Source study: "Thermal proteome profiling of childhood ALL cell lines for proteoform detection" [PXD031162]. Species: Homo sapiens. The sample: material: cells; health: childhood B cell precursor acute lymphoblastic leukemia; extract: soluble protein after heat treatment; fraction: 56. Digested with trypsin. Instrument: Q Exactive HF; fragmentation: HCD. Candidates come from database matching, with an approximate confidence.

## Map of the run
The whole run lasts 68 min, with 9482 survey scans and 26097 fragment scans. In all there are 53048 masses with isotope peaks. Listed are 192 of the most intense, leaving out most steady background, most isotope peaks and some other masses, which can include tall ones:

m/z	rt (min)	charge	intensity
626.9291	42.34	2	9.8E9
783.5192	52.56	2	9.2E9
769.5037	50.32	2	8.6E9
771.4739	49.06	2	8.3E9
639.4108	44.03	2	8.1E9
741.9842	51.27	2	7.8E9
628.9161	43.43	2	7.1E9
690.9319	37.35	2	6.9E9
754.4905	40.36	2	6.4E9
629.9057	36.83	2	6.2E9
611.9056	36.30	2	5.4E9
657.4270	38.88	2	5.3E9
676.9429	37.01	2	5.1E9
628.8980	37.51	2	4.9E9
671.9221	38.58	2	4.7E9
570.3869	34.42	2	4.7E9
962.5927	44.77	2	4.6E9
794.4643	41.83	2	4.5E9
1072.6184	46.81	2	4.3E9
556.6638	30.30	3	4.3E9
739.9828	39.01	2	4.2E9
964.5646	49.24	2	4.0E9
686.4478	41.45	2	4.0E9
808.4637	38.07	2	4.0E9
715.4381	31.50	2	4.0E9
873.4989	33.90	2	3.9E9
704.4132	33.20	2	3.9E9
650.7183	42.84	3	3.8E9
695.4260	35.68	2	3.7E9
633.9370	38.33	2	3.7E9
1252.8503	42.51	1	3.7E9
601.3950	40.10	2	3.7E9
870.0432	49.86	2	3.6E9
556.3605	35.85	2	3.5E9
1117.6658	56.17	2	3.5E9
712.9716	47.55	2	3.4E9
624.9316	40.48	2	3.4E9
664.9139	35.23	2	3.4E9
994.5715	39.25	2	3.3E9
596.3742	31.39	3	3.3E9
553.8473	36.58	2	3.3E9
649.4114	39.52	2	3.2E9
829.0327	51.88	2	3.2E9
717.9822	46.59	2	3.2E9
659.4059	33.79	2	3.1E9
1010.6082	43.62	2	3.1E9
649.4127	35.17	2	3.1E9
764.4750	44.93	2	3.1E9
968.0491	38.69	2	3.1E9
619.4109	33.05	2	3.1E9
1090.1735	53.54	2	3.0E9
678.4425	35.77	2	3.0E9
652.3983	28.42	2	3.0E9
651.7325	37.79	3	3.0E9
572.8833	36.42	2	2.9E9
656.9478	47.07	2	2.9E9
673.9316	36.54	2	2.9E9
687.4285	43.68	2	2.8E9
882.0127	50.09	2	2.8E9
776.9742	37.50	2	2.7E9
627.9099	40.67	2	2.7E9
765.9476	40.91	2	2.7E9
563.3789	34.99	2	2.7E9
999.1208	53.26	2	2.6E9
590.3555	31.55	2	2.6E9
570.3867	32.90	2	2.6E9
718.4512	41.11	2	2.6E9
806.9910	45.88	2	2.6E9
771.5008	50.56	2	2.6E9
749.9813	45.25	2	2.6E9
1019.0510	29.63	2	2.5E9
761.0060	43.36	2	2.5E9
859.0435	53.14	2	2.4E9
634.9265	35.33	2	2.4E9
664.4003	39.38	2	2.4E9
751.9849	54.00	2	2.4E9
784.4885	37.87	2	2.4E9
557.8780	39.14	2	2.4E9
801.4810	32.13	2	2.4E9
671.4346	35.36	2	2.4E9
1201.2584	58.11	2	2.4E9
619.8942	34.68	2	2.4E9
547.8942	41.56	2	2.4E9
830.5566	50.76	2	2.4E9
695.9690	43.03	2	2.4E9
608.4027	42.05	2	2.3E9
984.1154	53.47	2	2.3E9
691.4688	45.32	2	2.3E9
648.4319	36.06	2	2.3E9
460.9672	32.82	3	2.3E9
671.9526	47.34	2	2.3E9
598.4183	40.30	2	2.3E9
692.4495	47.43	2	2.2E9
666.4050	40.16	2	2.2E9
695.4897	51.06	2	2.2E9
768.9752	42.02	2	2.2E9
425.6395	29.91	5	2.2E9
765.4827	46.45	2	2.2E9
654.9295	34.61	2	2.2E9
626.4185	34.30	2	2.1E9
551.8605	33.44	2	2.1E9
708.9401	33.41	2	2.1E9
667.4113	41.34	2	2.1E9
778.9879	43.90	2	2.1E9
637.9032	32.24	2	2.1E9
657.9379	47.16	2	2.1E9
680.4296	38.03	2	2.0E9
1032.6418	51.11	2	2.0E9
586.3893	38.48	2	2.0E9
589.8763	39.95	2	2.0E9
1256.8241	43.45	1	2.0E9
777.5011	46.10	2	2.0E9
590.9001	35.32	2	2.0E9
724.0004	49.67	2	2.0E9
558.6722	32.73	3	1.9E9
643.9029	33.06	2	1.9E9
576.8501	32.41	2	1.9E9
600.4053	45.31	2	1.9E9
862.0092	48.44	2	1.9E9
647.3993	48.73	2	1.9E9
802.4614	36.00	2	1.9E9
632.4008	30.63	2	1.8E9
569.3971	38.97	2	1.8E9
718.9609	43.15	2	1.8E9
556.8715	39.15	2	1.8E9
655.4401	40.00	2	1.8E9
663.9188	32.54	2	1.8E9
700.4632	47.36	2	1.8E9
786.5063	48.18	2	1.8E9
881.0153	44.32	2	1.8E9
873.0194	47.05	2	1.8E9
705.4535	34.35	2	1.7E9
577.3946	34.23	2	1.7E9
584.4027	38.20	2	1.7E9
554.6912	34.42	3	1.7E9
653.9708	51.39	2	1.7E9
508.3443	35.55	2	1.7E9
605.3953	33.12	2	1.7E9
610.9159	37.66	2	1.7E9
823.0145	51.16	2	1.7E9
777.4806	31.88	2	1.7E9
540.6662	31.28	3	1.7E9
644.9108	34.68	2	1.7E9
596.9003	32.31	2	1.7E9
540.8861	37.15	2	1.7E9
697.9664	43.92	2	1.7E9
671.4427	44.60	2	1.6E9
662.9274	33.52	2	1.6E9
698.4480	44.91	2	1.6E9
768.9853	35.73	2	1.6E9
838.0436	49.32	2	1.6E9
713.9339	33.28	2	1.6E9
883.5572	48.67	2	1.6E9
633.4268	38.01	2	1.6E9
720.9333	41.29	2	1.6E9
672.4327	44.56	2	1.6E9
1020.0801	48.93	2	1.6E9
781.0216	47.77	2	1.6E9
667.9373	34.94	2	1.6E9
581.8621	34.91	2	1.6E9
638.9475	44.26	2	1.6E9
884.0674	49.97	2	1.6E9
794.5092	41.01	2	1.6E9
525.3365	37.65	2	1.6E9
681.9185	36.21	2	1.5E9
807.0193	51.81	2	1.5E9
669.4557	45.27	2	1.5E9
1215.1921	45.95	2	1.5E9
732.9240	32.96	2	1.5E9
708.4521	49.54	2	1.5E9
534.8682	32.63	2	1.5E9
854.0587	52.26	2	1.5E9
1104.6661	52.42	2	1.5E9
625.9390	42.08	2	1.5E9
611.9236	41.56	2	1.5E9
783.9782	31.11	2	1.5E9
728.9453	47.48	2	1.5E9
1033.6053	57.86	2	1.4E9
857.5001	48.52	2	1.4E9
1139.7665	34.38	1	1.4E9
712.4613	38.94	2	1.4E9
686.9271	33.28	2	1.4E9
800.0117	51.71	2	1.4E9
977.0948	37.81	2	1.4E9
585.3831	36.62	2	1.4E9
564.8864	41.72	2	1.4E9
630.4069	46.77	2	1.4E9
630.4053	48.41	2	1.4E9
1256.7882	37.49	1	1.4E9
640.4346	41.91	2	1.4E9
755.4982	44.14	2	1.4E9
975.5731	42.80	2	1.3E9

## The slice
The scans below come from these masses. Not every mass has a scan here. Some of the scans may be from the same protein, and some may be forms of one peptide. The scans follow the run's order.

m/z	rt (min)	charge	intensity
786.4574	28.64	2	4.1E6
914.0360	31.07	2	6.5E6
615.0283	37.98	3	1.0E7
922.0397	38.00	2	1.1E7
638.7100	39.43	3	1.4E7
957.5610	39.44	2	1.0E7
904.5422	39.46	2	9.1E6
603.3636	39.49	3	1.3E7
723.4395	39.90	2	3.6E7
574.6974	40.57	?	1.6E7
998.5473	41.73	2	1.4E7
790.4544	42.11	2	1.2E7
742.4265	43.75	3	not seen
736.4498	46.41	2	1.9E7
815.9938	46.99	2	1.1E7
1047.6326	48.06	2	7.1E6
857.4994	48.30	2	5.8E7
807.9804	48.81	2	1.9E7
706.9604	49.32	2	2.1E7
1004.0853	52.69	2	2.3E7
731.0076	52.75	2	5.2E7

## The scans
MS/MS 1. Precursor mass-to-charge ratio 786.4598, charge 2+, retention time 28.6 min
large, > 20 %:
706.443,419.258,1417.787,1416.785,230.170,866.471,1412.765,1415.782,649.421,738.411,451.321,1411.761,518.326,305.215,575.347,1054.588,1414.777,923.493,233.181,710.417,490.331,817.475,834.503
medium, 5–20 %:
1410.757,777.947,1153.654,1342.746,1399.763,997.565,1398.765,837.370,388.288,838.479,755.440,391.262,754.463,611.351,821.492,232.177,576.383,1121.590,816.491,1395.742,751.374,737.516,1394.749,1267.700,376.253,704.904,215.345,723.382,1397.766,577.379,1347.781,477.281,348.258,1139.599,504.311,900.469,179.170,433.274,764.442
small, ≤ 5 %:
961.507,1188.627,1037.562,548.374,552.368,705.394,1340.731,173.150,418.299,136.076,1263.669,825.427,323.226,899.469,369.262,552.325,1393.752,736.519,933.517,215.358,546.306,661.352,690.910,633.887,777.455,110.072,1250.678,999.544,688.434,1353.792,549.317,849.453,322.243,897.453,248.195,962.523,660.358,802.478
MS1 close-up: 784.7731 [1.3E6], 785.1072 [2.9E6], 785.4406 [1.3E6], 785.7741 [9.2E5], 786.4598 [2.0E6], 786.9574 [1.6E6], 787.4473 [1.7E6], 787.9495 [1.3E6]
Peptide candidates:
#1 [+304.2071]-NVGYQGPTK[+304.2071] | 0.99
Protein: Leucine-rich repeat flightless-interacting protein 1 (LRRFIP1, Q32MZ4)
Ion assignments: 136.076: Imm-Y | 305.215: intact tag | 391.262: a1 | 419.258: b1 | 451.321: y1 | 490.331: a2 | 518.326: b2 | 552.368: y2 | 575.347: b3 | 649.421: y3 | 688.434: y4-18 | 706.443: y4 | 710.417: a4 | 738.411: b4 | 777.455: precursor-18(2+) | 777.947: precursor-17(2+) | 816.491: y5-18 | 817.475: y5-17 | 834.503: y5 | 838.479: a5 | 866.471: b5 | 923.493: b6 | 997.565: y6 | 1037.562: y7-17 | 1054.588: y7 | 1121.590: b8 | 1153.654: y8

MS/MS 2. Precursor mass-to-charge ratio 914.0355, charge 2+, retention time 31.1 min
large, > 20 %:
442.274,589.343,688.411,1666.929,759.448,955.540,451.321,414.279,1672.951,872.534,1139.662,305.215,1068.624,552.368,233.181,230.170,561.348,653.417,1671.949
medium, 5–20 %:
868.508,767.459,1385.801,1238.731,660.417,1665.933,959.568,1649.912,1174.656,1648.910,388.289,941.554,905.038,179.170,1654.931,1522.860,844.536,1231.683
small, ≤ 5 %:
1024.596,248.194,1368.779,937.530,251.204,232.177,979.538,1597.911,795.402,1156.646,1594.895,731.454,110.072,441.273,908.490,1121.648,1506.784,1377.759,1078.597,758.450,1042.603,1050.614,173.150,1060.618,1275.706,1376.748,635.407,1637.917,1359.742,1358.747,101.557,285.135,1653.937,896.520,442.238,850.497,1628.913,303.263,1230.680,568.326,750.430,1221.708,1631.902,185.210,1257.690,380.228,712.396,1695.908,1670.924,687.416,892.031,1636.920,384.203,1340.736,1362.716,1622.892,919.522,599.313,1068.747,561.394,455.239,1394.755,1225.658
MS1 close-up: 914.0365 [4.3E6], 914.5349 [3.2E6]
Peptide candidates:
#1 [+304.2071]-HFVALSTNTTK[+304.2071] | 0.99
Protein: Glucose-6-phosphate isomerase (GPI, P06744)
Ion assignments: 110.072: Imm-H | 305.215: intact tag | 414.279: a1 | 442.274: b1 | 451.321: y1 | 552.368: y2 | 561.348: a2 | 589.343: b2 | 635.407: y3-18 | 653.417: y3 | 660.417: a3 | 688.411: b3 | 731.454: a4 | 750.430: y4-17 | 759.448: b4 | 767.459: y4 | 844.536: a5 | 850.497: y5-18 | 868.508: y5 | 872.534: b5 | 905.038: precursor-18(2+) | 937.530: y6-18 | 941.554: b6-18 | 955.540: y6 | 959.568: b6 | 1042.603: b7-18 | 1050.614: y7-18 | 1060.618: b7 | 1068.624: y7 | 1121.648: y8-18 | 1139.662: y8 | 1156.646: b8-18 | 1174.656: b8 | 1221.708: y9-17 | 1238.731: y9 | 1257.690: b9-18 | 1275.706: b9 | 1358.747: b10-18 | 1359.742: b10-18 isotope | 1368.779: y10-17 | 1376.748: b10 | 1377.759: b10 isotope | 1385.801: y10

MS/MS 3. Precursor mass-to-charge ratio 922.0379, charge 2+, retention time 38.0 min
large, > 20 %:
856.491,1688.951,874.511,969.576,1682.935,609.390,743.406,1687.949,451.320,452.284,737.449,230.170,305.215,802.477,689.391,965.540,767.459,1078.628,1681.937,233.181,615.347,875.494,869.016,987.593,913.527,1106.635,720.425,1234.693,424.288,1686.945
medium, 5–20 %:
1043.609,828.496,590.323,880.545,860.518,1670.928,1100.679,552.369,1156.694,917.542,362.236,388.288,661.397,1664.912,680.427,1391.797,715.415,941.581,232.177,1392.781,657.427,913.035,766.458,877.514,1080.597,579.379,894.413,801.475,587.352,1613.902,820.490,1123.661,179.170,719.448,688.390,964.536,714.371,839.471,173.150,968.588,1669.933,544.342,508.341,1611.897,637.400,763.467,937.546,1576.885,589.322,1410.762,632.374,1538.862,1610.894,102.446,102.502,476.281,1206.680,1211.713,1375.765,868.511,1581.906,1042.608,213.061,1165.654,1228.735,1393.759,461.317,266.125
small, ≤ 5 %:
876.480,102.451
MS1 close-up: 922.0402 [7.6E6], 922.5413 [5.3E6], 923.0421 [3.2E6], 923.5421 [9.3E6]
Peptide candidates:
#1 [+304.2071]-FYQLIHQGTK[+304.2071] | 0.99
Protein: Glucose-6-phosphate isomerase (GPI, P06744)
Ion assignments: 266.125: internal-HQ | 305.215: intact tag | 424.288: a1 | 451.320: y1 | 452.284: b1 | 552.369: y2 | 587.352: a2 | 609.390: y3 | 615.347: b2 | 715.415: a3 | 720.425: y4-17 | 737.449: y4 | 743.406: b3 | 828.496: a4 | 839.471: b4-17 | 856.491: b4 | 874.511: y5 | 913.035: precursor-18(2+) | 913.527: precursor-17(2+) | 941.581: a5 | 969.576: b5 | 987.593: y6 | 1100.679: y7 | 1106.635: b6 | 1211.713: y8-17 | 1228.735: y8 | 1234.693: b7 | 1391.797: y9

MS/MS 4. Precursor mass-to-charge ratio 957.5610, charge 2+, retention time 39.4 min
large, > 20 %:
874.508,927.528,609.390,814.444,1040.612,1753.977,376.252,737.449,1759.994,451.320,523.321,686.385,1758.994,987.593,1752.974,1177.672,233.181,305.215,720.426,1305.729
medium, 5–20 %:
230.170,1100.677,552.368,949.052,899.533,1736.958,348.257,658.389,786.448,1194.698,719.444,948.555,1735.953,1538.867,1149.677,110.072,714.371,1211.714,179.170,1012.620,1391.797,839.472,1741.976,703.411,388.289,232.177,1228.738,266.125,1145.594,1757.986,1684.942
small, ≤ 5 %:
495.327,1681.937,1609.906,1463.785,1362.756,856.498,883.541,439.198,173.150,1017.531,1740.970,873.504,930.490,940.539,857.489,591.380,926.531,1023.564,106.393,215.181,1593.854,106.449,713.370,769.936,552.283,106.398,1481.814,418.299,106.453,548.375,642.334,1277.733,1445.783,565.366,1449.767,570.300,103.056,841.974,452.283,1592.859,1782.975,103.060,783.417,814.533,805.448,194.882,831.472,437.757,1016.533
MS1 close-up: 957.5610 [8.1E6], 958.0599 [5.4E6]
Relative to scan 3, this peptide measures about 71.05 Da heavier. Shared peaks include that scan's y2, y3, y4, y5, y6, y7, y8 and y9. Shifted by that mass: that scan's b1 to 523.321 (b2 here), b2 to 686.385 (b3 here), b3 to 814.444 (b4 here), b4 to 927.528 (b5 here), b5 to 1040.612 (b6 here).
Peptide candidates:
#1 [+304.2071]-AFYQLIHQGTK[+304.2071] | 0.99
Protein: Glucose-6-phosphate isomerase (GPI, P06744)
Ion assignments: 110.072: Imm-H | 266.125: internal-HQ | 305.215: intact tag | 348.257: a1 | 376.252: b1 | 437.757: y5(2+) | 439.198: internal-FYQ | 451.320: y1 | 495.327: a2 | 523.321: b2 | 552.283: internal-FYQL | 552.368: y2 | 591.380: y3-18 | 609.390: y3 | 658.389: a3 | 686.385: b3 | 719.444: y4-18 | 720.426: y4-17 | 737.449: y4 | 769.936: y10(2+) | 786.448: a4 | 814.444: b4 | 856.498: y5-18 | 857.489: y5-17 | 874.508: y5 | 899.533: a5 | 927.528: b5 | 948.555: precursor-18(2+) | 949.052: precursor-17(2+) | 987.593: y6 | 1012.620: a6 | 1040.612: b6 | 1100.677: y7 | 1149.677: a7 | 1177.672: b7 | 1211.714: y8-17 | 1228.738: y8 | 1277.733: a8 | 1305.729: b8 | 1362.756: b9 | 1391.797: y9 | 1445.783: b10-18 | 1538.867: y10

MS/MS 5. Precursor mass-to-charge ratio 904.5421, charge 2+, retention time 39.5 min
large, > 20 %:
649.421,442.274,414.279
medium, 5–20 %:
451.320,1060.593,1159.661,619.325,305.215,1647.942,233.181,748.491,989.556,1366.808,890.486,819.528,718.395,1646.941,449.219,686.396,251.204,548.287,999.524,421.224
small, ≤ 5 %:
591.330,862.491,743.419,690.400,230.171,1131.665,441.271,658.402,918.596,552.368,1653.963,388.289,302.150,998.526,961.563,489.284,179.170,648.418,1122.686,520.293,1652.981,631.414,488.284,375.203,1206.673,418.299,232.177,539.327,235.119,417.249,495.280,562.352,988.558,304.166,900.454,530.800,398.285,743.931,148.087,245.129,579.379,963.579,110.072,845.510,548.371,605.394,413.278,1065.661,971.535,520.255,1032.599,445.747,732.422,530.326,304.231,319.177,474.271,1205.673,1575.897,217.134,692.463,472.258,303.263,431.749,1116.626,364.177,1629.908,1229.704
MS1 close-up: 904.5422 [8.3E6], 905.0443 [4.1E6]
Peptide candidates:
#1 [+304.2071]-HPFGFVAVPTK[+304.2071] | 0.99
Protein: SUMO-conjugating enzyme UBC9 (UBE2I, P63279)
Ion assignments: 110.072: Imm-H | 217.134: internal-PF-28 | 245.129: internal-PF | 302.150: internal-PFG | 304.166: internal-GFV | 305.215: intact tag | 375.203: internal-GFVA | 414.279: a1 | 417.249: internal-FVAV | 442.274: b1 | 445.747: b5(2+) | 449.219: internal-PFGF | 451.320: y1 | 495.280: b6(2+) | 530.800: b7(2+) | 539.327: b2 | 548.287: internal-PFGFV | 552.368: y2 | 619.325: internal-PFGFVA | 631.414: y3-18 | 649.421: y3 | 658.402: a3 | 686.396: b3 | 743.419: b4 | 748.491: y4 | 819.528: y5 | 862.491: a5 | 890.486: b5 | 918.596: y6 | 961.563: a6 | 989.556: b6 | 1032.599: a7 | 1060.593: b7 | 1065.661: y7 | 1122.686: y8 | 1131.665: a8 | 1159.661: b8 | 1366.808: y10

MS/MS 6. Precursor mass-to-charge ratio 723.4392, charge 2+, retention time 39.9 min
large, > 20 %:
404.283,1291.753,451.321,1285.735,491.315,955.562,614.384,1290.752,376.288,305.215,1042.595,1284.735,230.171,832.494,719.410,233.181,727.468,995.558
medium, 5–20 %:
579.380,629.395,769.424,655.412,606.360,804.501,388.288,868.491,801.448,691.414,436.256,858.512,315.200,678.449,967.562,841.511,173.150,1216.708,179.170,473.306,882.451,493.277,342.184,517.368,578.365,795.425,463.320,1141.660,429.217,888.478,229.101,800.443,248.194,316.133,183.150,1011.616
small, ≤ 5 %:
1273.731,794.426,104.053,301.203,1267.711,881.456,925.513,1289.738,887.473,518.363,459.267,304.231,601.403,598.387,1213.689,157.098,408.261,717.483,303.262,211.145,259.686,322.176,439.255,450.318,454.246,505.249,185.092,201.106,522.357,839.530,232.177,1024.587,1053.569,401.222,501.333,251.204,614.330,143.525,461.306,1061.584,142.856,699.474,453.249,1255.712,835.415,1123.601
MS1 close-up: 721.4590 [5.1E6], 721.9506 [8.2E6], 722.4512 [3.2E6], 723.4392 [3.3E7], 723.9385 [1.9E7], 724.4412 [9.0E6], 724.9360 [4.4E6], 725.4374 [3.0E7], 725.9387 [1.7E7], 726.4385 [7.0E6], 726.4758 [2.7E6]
Peptide candidates:
#1 [+304.2071]-VSPMLYK[+304.2071] | 0.99
Protein: Cullin-4A (CUL4A, Q13619)
Ion assignments: 104.053: Imm-M | 157.098: internal-SP-28 | 185.092: internal-SP | 201.106: internal-PM-28 | 229.101: internal-PM | 305.215: intact tag | 316.133: internal-SPM | 342.184: internal-PML | 376.288: a1 | 404.283: b1 | 429.217: internal-SPML | 451.321: y1 | 463.320: a2 | 473.306: b2-18 | 491.315: b2 | 505.249: internal-PMLY | 614.384: y2 | 691.414: a4 | 719.410: b4 | 727.468: y3 | 804.501: a5 | 832.494: b5 | 858.512: y4 | 955.562: y5 | 967.562: a6 | 995.558: b6 | 1024.587: y6-18 | 1042.595: y6
Likely interfering peptide: [+304.2071]-MGIYVGAK[+304.2071] (2+), giving 493.277: b2 | 522.357: y2 | 579.380: y3 | 606.360: b3 | 678.449: y4 | 769.424: b4 | 841.511: y5 | 868.491: b5 | 925.513: b6 | 1011.616: y7

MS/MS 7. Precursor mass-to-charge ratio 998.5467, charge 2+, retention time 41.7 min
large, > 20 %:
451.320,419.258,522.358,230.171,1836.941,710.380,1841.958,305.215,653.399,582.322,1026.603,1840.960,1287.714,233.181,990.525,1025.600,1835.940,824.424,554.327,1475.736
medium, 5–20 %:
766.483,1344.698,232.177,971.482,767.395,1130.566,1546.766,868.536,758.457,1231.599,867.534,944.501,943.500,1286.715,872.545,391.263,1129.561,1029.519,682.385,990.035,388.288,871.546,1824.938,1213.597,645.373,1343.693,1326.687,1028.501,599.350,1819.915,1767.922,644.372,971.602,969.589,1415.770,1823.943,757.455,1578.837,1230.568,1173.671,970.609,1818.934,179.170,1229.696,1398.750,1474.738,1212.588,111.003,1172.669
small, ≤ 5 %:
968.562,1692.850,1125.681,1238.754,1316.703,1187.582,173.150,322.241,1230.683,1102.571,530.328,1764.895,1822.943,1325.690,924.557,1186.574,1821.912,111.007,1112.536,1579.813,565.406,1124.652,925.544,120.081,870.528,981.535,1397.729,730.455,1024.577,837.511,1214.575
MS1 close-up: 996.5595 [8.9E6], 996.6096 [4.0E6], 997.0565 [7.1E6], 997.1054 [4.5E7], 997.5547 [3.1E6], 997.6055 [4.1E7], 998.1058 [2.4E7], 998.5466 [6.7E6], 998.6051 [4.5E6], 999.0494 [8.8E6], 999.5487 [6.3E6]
Peptide candidates:
#1 [+304.2071]-NYQGGFGTTLMAK[+304.2071] | 0.99
Protein: 3-hydroxyisobutyrate dehydrogenase, mitochondrial (HIBADH, P31937)
Ion assignments: 120.081: Imm-F | 305.215: intact tag | 391.263: a1 | 419.258: b1 | 451.320: y1 | 522.358: y2 | 554.327: a2 | 582.322: b2 | 653.399: y3 | 682.385: a3 | 710.380: b3 | 766.483: y4 | 767.395: b4 | 824.424: b5 | 867.534: y5 | 868.536: y5 isotope | 990.035: precursor-17(2+) | 1025.600: y7 | 1112.536: b8-17 | 1129.561: b8 | 1130.566: b8 isotope | 1172.669: y8 | 1173.671: y8 isotope | 1212.588: b9-18 | 1229.696: y9 | 1286.715: y10 | 1325.690: b10-18 | 1343.693: b10 | 1474.738: b11

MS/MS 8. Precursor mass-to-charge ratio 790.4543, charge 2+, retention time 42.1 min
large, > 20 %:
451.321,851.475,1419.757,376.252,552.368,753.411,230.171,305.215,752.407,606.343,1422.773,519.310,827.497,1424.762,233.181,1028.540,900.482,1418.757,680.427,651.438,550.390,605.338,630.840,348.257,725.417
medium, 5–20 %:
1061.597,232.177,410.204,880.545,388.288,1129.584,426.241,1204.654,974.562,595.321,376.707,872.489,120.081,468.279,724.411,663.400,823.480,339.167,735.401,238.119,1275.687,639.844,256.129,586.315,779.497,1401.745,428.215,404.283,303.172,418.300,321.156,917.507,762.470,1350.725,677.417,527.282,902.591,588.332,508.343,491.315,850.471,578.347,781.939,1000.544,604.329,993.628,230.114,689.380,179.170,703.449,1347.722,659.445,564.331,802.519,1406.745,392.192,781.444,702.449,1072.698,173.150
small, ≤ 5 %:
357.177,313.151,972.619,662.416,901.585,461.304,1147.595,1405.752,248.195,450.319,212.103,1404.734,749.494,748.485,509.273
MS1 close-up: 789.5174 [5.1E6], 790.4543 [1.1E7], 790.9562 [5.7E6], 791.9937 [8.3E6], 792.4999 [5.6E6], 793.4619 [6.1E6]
Peptide candidates:
#1 [+304.2071]-AE[+14.0157]SFFQTK[+304.2071] | 0.90
Protein: Acylamino-acid-releasing enzyme (APEH, P13798)
Ion assignments: 120.081: Imm-F | 305.215: intact tag | 348.257: a1 | 376.252: b1 | 451.321: y1 | 491.315: a2 | 519.310: b2 | 552.368: y2 | 578.347: a3 | 588.332: b3-18 | 606.343: b3 | 662.416: y3-18 | 663.400: y3-17 | 680.427: y3 | 725.417: a4 | 735.401: b4-18 | 753.411: b4 | 781.444: precursor-18(2+) | 781.939: precursor-17(2+) | 827.497: y4 | 872.489: a5 | 900.482: b5 | 974.562: y5 | 1000.544: a6 | 1028.540: b6 | 1061.597: y6 | 1129.584: b7 | 1204.654: y7

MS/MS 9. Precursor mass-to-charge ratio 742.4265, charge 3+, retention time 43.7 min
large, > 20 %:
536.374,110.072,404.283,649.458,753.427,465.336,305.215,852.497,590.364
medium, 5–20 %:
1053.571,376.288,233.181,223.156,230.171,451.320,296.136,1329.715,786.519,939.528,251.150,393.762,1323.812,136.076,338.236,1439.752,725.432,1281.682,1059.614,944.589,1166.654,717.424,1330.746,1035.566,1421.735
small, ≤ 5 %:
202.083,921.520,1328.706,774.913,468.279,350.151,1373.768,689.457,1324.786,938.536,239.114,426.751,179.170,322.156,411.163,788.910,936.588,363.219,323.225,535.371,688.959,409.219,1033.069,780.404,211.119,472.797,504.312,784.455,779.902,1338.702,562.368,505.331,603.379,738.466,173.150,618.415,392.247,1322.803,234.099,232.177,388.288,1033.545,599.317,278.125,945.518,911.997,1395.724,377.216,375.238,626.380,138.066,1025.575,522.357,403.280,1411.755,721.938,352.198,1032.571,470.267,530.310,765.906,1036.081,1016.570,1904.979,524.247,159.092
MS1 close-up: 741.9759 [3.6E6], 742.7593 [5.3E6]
Peptide candidates: unassigned

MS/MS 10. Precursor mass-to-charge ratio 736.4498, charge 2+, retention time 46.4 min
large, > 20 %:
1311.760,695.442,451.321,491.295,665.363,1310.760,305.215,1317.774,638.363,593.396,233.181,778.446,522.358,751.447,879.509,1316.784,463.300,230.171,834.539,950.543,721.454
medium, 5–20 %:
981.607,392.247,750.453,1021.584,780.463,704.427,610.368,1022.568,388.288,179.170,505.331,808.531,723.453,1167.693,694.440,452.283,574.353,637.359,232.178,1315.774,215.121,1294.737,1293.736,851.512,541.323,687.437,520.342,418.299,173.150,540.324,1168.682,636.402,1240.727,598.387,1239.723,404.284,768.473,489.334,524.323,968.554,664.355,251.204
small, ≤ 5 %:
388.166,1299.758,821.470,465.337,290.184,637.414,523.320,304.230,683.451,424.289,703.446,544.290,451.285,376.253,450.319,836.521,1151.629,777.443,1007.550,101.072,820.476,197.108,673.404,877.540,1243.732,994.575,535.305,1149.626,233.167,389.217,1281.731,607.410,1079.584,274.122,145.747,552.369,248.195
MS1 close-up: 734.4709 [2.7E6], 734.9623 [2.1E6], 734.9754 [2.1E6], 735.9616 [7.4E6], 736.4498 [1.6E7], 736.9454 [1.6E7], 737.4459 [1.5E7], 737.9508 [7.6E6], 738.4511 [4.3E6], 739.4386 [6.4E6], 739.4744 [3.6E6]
Peptide candidates:
#1 [+304.2071]-WFLQAAK[+304.2071] | 0.99
Protein: Glucose-6-phosphate isomerase (GPI, P06744)
Ion assignments: 101.072: Imm-Q | 305.215: intact tag | 389.217: internal-FLQ | 451.321: y1 | 463.300: a1 | 491.295: b1 | 505.331: y2-17 | 522.358: y2 | 593.396: y3 | 610.368: a2 | 638.363: b2 | 703.446: y4-18 | 704.427: y4-17 | 721.454: y4 | 723.453: a3 | 751.447: b3 | 834.539: y5 | 851.512: a4 | 879.509: b4 | 950.543: b5 | 981.607: y6 | 1021.584: b6

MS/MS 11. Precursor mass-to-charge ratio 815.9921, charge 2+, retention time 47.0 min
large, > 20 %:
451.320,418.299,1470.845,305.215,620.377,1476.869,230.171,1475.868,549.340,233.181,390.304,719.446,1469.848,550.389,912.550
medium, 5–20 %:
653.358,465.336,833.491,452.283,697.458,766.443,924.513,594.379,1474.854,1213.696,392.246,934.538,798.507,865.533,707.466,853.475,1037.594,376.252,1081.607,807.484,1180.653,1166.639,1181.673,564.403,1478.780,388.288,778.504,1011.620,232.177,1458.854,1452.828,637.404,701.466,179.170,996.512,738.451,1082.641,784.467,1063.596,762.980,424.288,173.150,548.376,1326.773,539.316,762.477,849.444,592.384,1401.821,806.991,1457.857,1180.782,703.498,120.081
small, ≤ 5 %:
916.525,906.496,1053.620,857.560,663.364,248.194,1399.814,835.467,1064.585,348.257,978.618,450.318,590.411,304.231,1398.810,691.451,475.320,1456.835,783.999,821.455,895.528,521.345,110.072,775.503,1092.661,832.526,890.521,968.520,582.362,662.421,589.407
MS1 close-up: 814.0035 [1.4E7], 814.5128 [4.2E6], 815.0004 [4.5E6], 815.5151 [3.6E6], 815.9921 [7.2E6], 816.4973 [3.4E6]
Peptide candidates:
#1 [+304.2071]-SFNLSALE[+14.0157]K[+304.2071] | 0.90
Protein: Acylamino-acid-releasing enzyme (APEH, P13798)
Ion assignments: 120.081: Imm-F | 305.215: intact tag | 392.246: b1 | 451.320: y1 | 539.316: b2 | 594.379: y2 | 653.358: b3 | 707.466: y3 | 738.451: a4 | 766.443: b4 | 778.504: y4 | 835.467: b5-18 | 853.475: b5 | 865.533: y5 | 906.496: b6-18 | 924.513: b6 | 978.618: y6 | 1037.594: b7 | 1092.661: y7 | 1180.653: b8

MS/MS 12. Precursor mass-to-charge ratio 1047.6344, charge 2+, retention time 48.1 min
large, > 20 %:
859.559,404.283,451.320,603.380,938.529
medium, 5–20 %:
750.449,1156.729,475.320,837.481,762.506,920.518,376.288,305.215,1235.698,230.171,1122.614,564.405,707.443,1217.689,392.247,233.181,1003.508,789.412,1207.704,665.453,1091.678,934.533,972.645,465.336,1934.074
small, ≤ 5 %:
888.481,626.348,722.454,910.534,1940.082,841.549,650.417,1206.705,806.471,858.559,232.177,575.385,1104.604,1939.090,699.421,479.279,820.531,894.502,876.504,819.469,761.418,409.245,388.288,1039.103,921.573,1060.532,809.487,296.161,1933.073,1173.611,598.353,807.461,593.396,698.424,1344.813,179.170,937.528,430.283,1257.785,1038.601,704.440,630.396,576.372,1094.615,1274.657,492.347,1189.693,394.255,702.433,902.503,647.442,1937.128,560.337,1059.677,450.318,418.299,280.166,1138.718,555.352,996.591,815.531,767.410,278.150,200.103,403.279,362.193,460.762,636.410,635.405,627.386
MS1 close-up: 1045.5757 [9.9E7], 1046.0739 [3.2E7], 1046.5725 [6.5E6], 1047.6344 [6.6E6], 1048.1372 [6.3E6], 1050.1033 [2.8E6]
Peptide candidates:
#1 [+304.2071]-VAQFSTPSLPPTLK[+304.2071] | 0.90
Protein: Acylamino-acid-releasing enzyme (APEH, P13798)
Ion assignments: 200.103: internal-AQ | 278.150: internal-PPT-18 | 296.161: internal-PPT | 305.215: intact tag | 376.288: a1 | 404.283: b1 | 409.245: internal-LPPT | 451.320: y1 | 475.320: b2 | 564.405: y2 | 575.385: a3 | 603.380: b3 | 647.442: y3-18 | 665.453: y3 | 722.454: a4 | 750.449: b4 | 762.506: y4 | 809.487: a5 | 819.469: b5-18 | 837.481: b5 | 841.549: y5-18 | 859.559: y5 | 910.534: a6 | 920.518: b6-18 | 938.529: b6 | 972.645: y6 | 1059.677: y7 | 1094.615: a8 | 1104.604: b8-18 | 1122.614: b8 | 1138.718: y8-18 | 1156.729: y8 | 1207.704: a9 | 1217.689: b9-18 | 1235.698: b9 | 1257.785: y9 | 1344.813: y10

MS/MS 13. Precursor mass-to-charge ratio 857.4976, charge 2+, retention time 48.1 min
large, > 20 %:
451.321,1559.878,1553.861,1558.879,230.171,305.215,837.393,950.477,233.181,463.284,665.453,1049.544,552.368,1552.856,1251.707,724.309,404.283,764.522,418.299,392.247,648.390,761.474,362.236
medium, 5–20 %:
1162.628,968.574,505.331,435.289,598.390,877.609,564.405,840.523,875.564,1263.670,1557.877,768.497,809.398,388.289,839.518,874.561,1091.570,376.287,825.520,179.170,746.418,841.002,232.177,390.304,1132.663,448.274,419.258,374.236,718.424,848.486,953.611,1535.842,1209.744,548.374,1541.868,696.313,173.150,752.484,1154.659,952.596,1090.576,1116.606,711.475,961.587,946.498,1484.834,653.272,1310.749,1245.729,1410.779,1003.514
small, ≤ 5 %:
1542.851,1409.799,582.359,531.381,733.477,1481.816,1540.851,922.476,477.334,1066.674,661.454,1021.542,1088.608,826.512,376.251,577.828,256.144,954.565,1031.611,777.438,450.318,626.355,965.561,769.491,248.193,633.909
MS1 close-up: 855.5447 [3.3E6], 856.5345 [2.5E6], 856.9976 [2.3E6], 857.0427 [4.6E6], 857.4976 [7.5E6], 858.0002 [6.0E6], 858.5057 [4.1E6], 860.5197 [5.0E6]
Peptide candidates:
#1 [+304.2071]-GTPWE[+14.0157]GGLFK[+304.2071] | 0.90
Protein: SUMO-conjugating enzyme UBC9 (UBE2I, P63279)
Ion assignments: 305.215: intact tag | 362.236: b1 | 435.289: a2 | 451.321: y1 | 463.284: b2 | 577.828: y7(2+) | 598.390: y2 | 626.355: y8(2+) | 711.475: y3 | 718.424: a4 | 746.418: b4 | 768.497: y4 | 825.520: y5 | 848.486: precursor-18(2+) | 946.498: b6 | 968.574: y6 | 1003.514: b7 | 1088.608: a8 | 1116.606: b8 | 1154.659: y7 | 1251.707: y8 | 1263.670: b9

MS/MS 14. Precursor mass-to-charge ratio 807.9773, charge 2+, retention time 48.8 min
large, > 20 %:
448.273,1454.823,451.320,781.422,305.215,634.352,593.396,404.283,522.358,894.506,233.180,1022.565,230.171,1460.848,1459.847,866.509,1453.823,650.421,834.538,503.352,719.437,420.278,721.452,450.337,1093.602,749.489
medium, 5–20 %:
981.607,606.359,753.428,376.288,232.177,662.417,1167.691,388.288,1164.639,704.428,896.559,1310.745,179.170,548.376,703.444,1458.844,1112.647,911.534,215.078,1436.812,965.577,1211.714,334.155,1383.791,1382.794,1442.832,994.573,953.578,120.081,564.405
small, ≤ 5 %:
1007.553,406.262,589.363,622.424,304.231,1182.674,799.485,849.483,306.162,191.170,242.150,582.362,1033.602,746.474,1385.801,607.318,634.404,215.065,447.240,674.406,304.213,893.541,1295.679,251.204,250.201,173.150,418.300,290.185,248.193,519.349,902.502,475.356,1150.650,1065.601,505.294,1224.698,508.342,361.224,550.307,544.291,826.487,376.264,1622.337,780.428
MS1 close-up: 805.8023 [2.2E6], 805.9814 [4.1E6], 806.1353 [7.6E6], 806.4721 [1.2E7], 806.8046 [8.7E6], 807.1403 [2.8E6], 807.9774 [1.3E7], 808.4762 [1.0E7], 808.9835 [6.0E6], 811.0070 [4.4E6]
Relative to scan 10, the neutral mass is about 143.06 Da heavier. The peaks in common include that scan's y1, y2, y3, y4, y5 and y6. Moved by the same mass: that scan's b1 to 634.352 (b2 here), b2 to 781.422 (b3 here), b3 to 894.506 (b4 here), b4 to 1022.565 (b5 here), b5 to 1093.602 (b6 here).
Peptide candidates:
#1 [+304.2071]-E[+14.0157]WFLQAAK[+304.2071] | 0.90
Protein: Glucose-6-phosphate isomerase (GPI, P06744)
Ion assignments: 120.081: Imm-F | 242.150: internal-LQ | 305.215: intact tag | 306.162: internal-WF-28 | 334.155: internal-WF | 420.278: a1 | 447.240: internal-WFL | 448.273: b1 | 451.320: y1 | 522.358: y2 | 593.396: y3 | 606.359: a2 | 634.352: b2 | 703.444: y4-18 | 704.428: y4-17 | 721.452: y4 | 753.428: a3 | 781.422: b3 | 834.538: y5 | 866.509: a4 | 894.506: b4 | 981.607: y6 | 994.573: a5 | 1022.565: b5 | 1065.601: a6 | 1093.602: b6 | 1150.650: y7-17 | 1164.639: b7 | 1167.691: y7

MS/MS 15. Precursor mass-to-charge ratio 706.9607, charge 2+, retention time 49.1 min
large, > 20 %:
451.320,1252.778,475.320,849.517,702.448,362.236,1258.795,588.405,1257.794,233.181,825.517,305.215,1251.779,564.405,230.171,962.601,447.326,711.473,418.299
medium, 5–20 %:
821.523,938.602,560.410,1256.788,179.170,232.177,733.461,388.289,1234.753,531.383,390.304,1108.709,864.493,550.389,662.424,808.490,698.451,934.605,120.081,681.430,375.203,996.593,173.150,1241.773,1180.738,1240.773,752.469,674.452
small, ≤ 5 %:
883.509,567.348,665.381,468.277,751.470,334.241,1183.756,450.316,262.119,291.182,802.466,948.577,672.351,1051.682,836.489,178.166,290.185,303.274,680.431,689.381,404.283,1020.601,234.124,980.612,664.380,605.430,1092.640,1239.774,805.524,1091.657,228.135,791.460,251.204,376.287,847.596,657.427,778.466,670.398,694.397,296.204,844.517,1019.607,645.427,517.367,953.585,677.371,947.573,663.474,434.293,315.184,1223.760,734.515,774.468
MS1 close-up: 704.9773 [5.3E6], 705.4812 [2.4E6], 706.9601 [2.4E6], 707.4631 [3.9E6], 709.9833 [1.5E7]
Peptide candidates:
#1 [+304.2071]-GLINFIK[+304.2071] | 0.99
Protein: Glucose-6-phosphate isomerase (GPI, P06744)
Ion assignments: 120.081: Imm-F | 228.135: internal-IN | 234.124: internal-NF-28 | 262.119: internal-NF | 305.215: intact tag | 334.241: a1 | 362.236: b1 | 375.203: internal-INF | 434.293: y1-17 | 447.326: a2 | 451.320: y1 | 475.320: b2 | 560.410: a3 | 564.405: y2 | 588.405: b3 | 674.452: a4 | 698.451: precursor-17(2+) | 702.448: b4 | 711.473: y3 | 808.490: y4-17 | 821.523: a5 | 825.517: y4 | 849.517: b5 | 934.605: a6 | 938.602: y5 | 962.601: b6 | 1051.682: y6

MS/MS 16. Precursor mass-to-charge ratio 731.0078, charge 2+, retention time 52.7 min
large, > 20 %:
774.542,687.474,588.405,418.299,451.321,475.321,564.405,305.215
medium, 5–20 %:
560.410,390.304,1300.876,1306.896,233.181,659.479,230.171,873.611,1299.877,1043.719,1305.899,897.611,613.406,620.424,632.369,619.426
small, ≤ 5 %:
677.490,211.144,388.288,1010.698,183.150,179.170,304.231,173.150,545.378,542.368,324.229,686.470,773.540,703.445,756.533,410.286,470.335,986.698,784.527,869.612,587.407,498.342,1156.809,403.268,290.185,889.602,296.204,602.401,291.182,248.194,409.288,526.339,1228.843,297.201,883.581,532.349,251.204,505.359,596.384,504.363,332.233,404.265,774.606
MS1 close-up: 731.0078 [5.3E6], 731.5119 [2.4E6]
Peptide candidates:
#1 [+304.2071]-IGLVPILK[+304.2071] | 0.99
Protein: Small ribosomal subunit protein uS7m (MRPS7, Q9Y2R9)
Ion assignments: 183.150: internal-PI-28 | 211.144: internal-PI | 305.215: intact tag | 324.229: internal-PIL | 390.304: a1 | 418.299: b1 | 451.321: y1 | 475.321: b2 | 560.410: a3 | 564.405: y2 | 588.405: b3 | 659.479: y3-18 | 677.490: y3 | 687.474: b4 | 756.533: y4-18 | 774.542: y4 | 784.527: b5 | 869.612: a6 | 873.611: y5 | 897.611: b6 | 986.698: y6 | 1010.698: b7 | 1043.719: y7

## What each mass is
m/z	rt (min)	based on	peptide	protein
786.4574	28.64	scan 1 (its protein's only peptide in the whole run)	[+304.2071]-NVGYQGPTK[+304.2071]	LRRFIP1 (rests on one peptide)
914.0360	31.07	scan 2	[+304.2071]-HFVALSTNTTK[+304.2071]	GPI
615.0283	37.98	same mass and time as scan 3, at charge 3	[+304.2071]-FYQLIHQGTK[+304.2071]	GPI
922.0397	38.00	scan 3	[+304.2071]-FYQLIHQGTK[+304.2071]	GPI
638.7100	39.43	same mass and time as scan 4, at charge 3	[+304.2071]-AFYQLIHQGTK[+304.2071]	GPI
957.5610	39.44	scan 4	[+304.2071]-AFYQLIHQGTK[+304.2071]	GPI
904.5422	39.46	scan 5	[+304.2071]-HPFGFVAVPTK[+304.2071]	UBE2I
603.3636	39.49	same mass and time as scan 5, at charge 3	[+304.2071]-HPFGFVAVPTK[+304.2071]	UBE2I
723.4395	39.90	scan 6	[+304.2071]-VSPMLYK[+304.2071]	CUL4A
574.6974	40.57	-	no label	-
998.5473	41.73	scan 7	[+304.2071]-NYQGGFGTTLMAK[+304.2071]	HIBADH
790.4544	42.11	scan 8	[+304.2071]-AE[+14.0157]SFFQTK[+304.2071]	APEH
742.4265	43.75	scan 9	no label	-
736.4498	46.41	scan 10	[+304.2071]-WFLQAAK[+304.2071]	GPI
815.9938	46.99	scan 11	[+304.2071]-SFNLSALE[+14.0157]K[+304.2071]	APEH
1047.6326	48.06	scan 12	[+304.2071]-VAQFSTPSLPPTLK[+304.2071]	APEH
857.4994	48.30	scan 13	[+304.2071]-GTPWE[+14.0157]GGLFK[+304.2071]	UBE2I
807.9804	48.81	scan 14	[+304.2071]-E[+14.0157]WFLQAAK[+304.2071]	GPI
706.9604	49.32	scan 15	[+304.2071]-GLINFIK[+304.2071]	GPI
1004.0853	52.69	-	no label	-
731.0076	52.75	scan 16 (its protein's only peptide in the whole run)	[+304.2071]-IGLVPILK[+304.2071]	MRPS7 (rests on one peptide)

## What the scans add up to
- Scans 2, 3, 4, 10, 14 and 15: 6 peptides of Glucose-6-phosphate isomerase (GPI, P06744). These scans cover residues 227-234, 242-252, 390-400 and 544-550 of its 558 residues.
- Scans 5 and 13: 2 peptides of SUMO-conjugating enzyme UBC9 (UBE2I, P63279). These scans cover residues 20-30 and 50-59 of its 158 residues.
- Scans 8, 11 and 12: 3 peptides of Acylamino-acid-releasing enzyme (APEH, P13798). These scans cover residues 132-140, 173-180 and 421-434 of its 732 residues.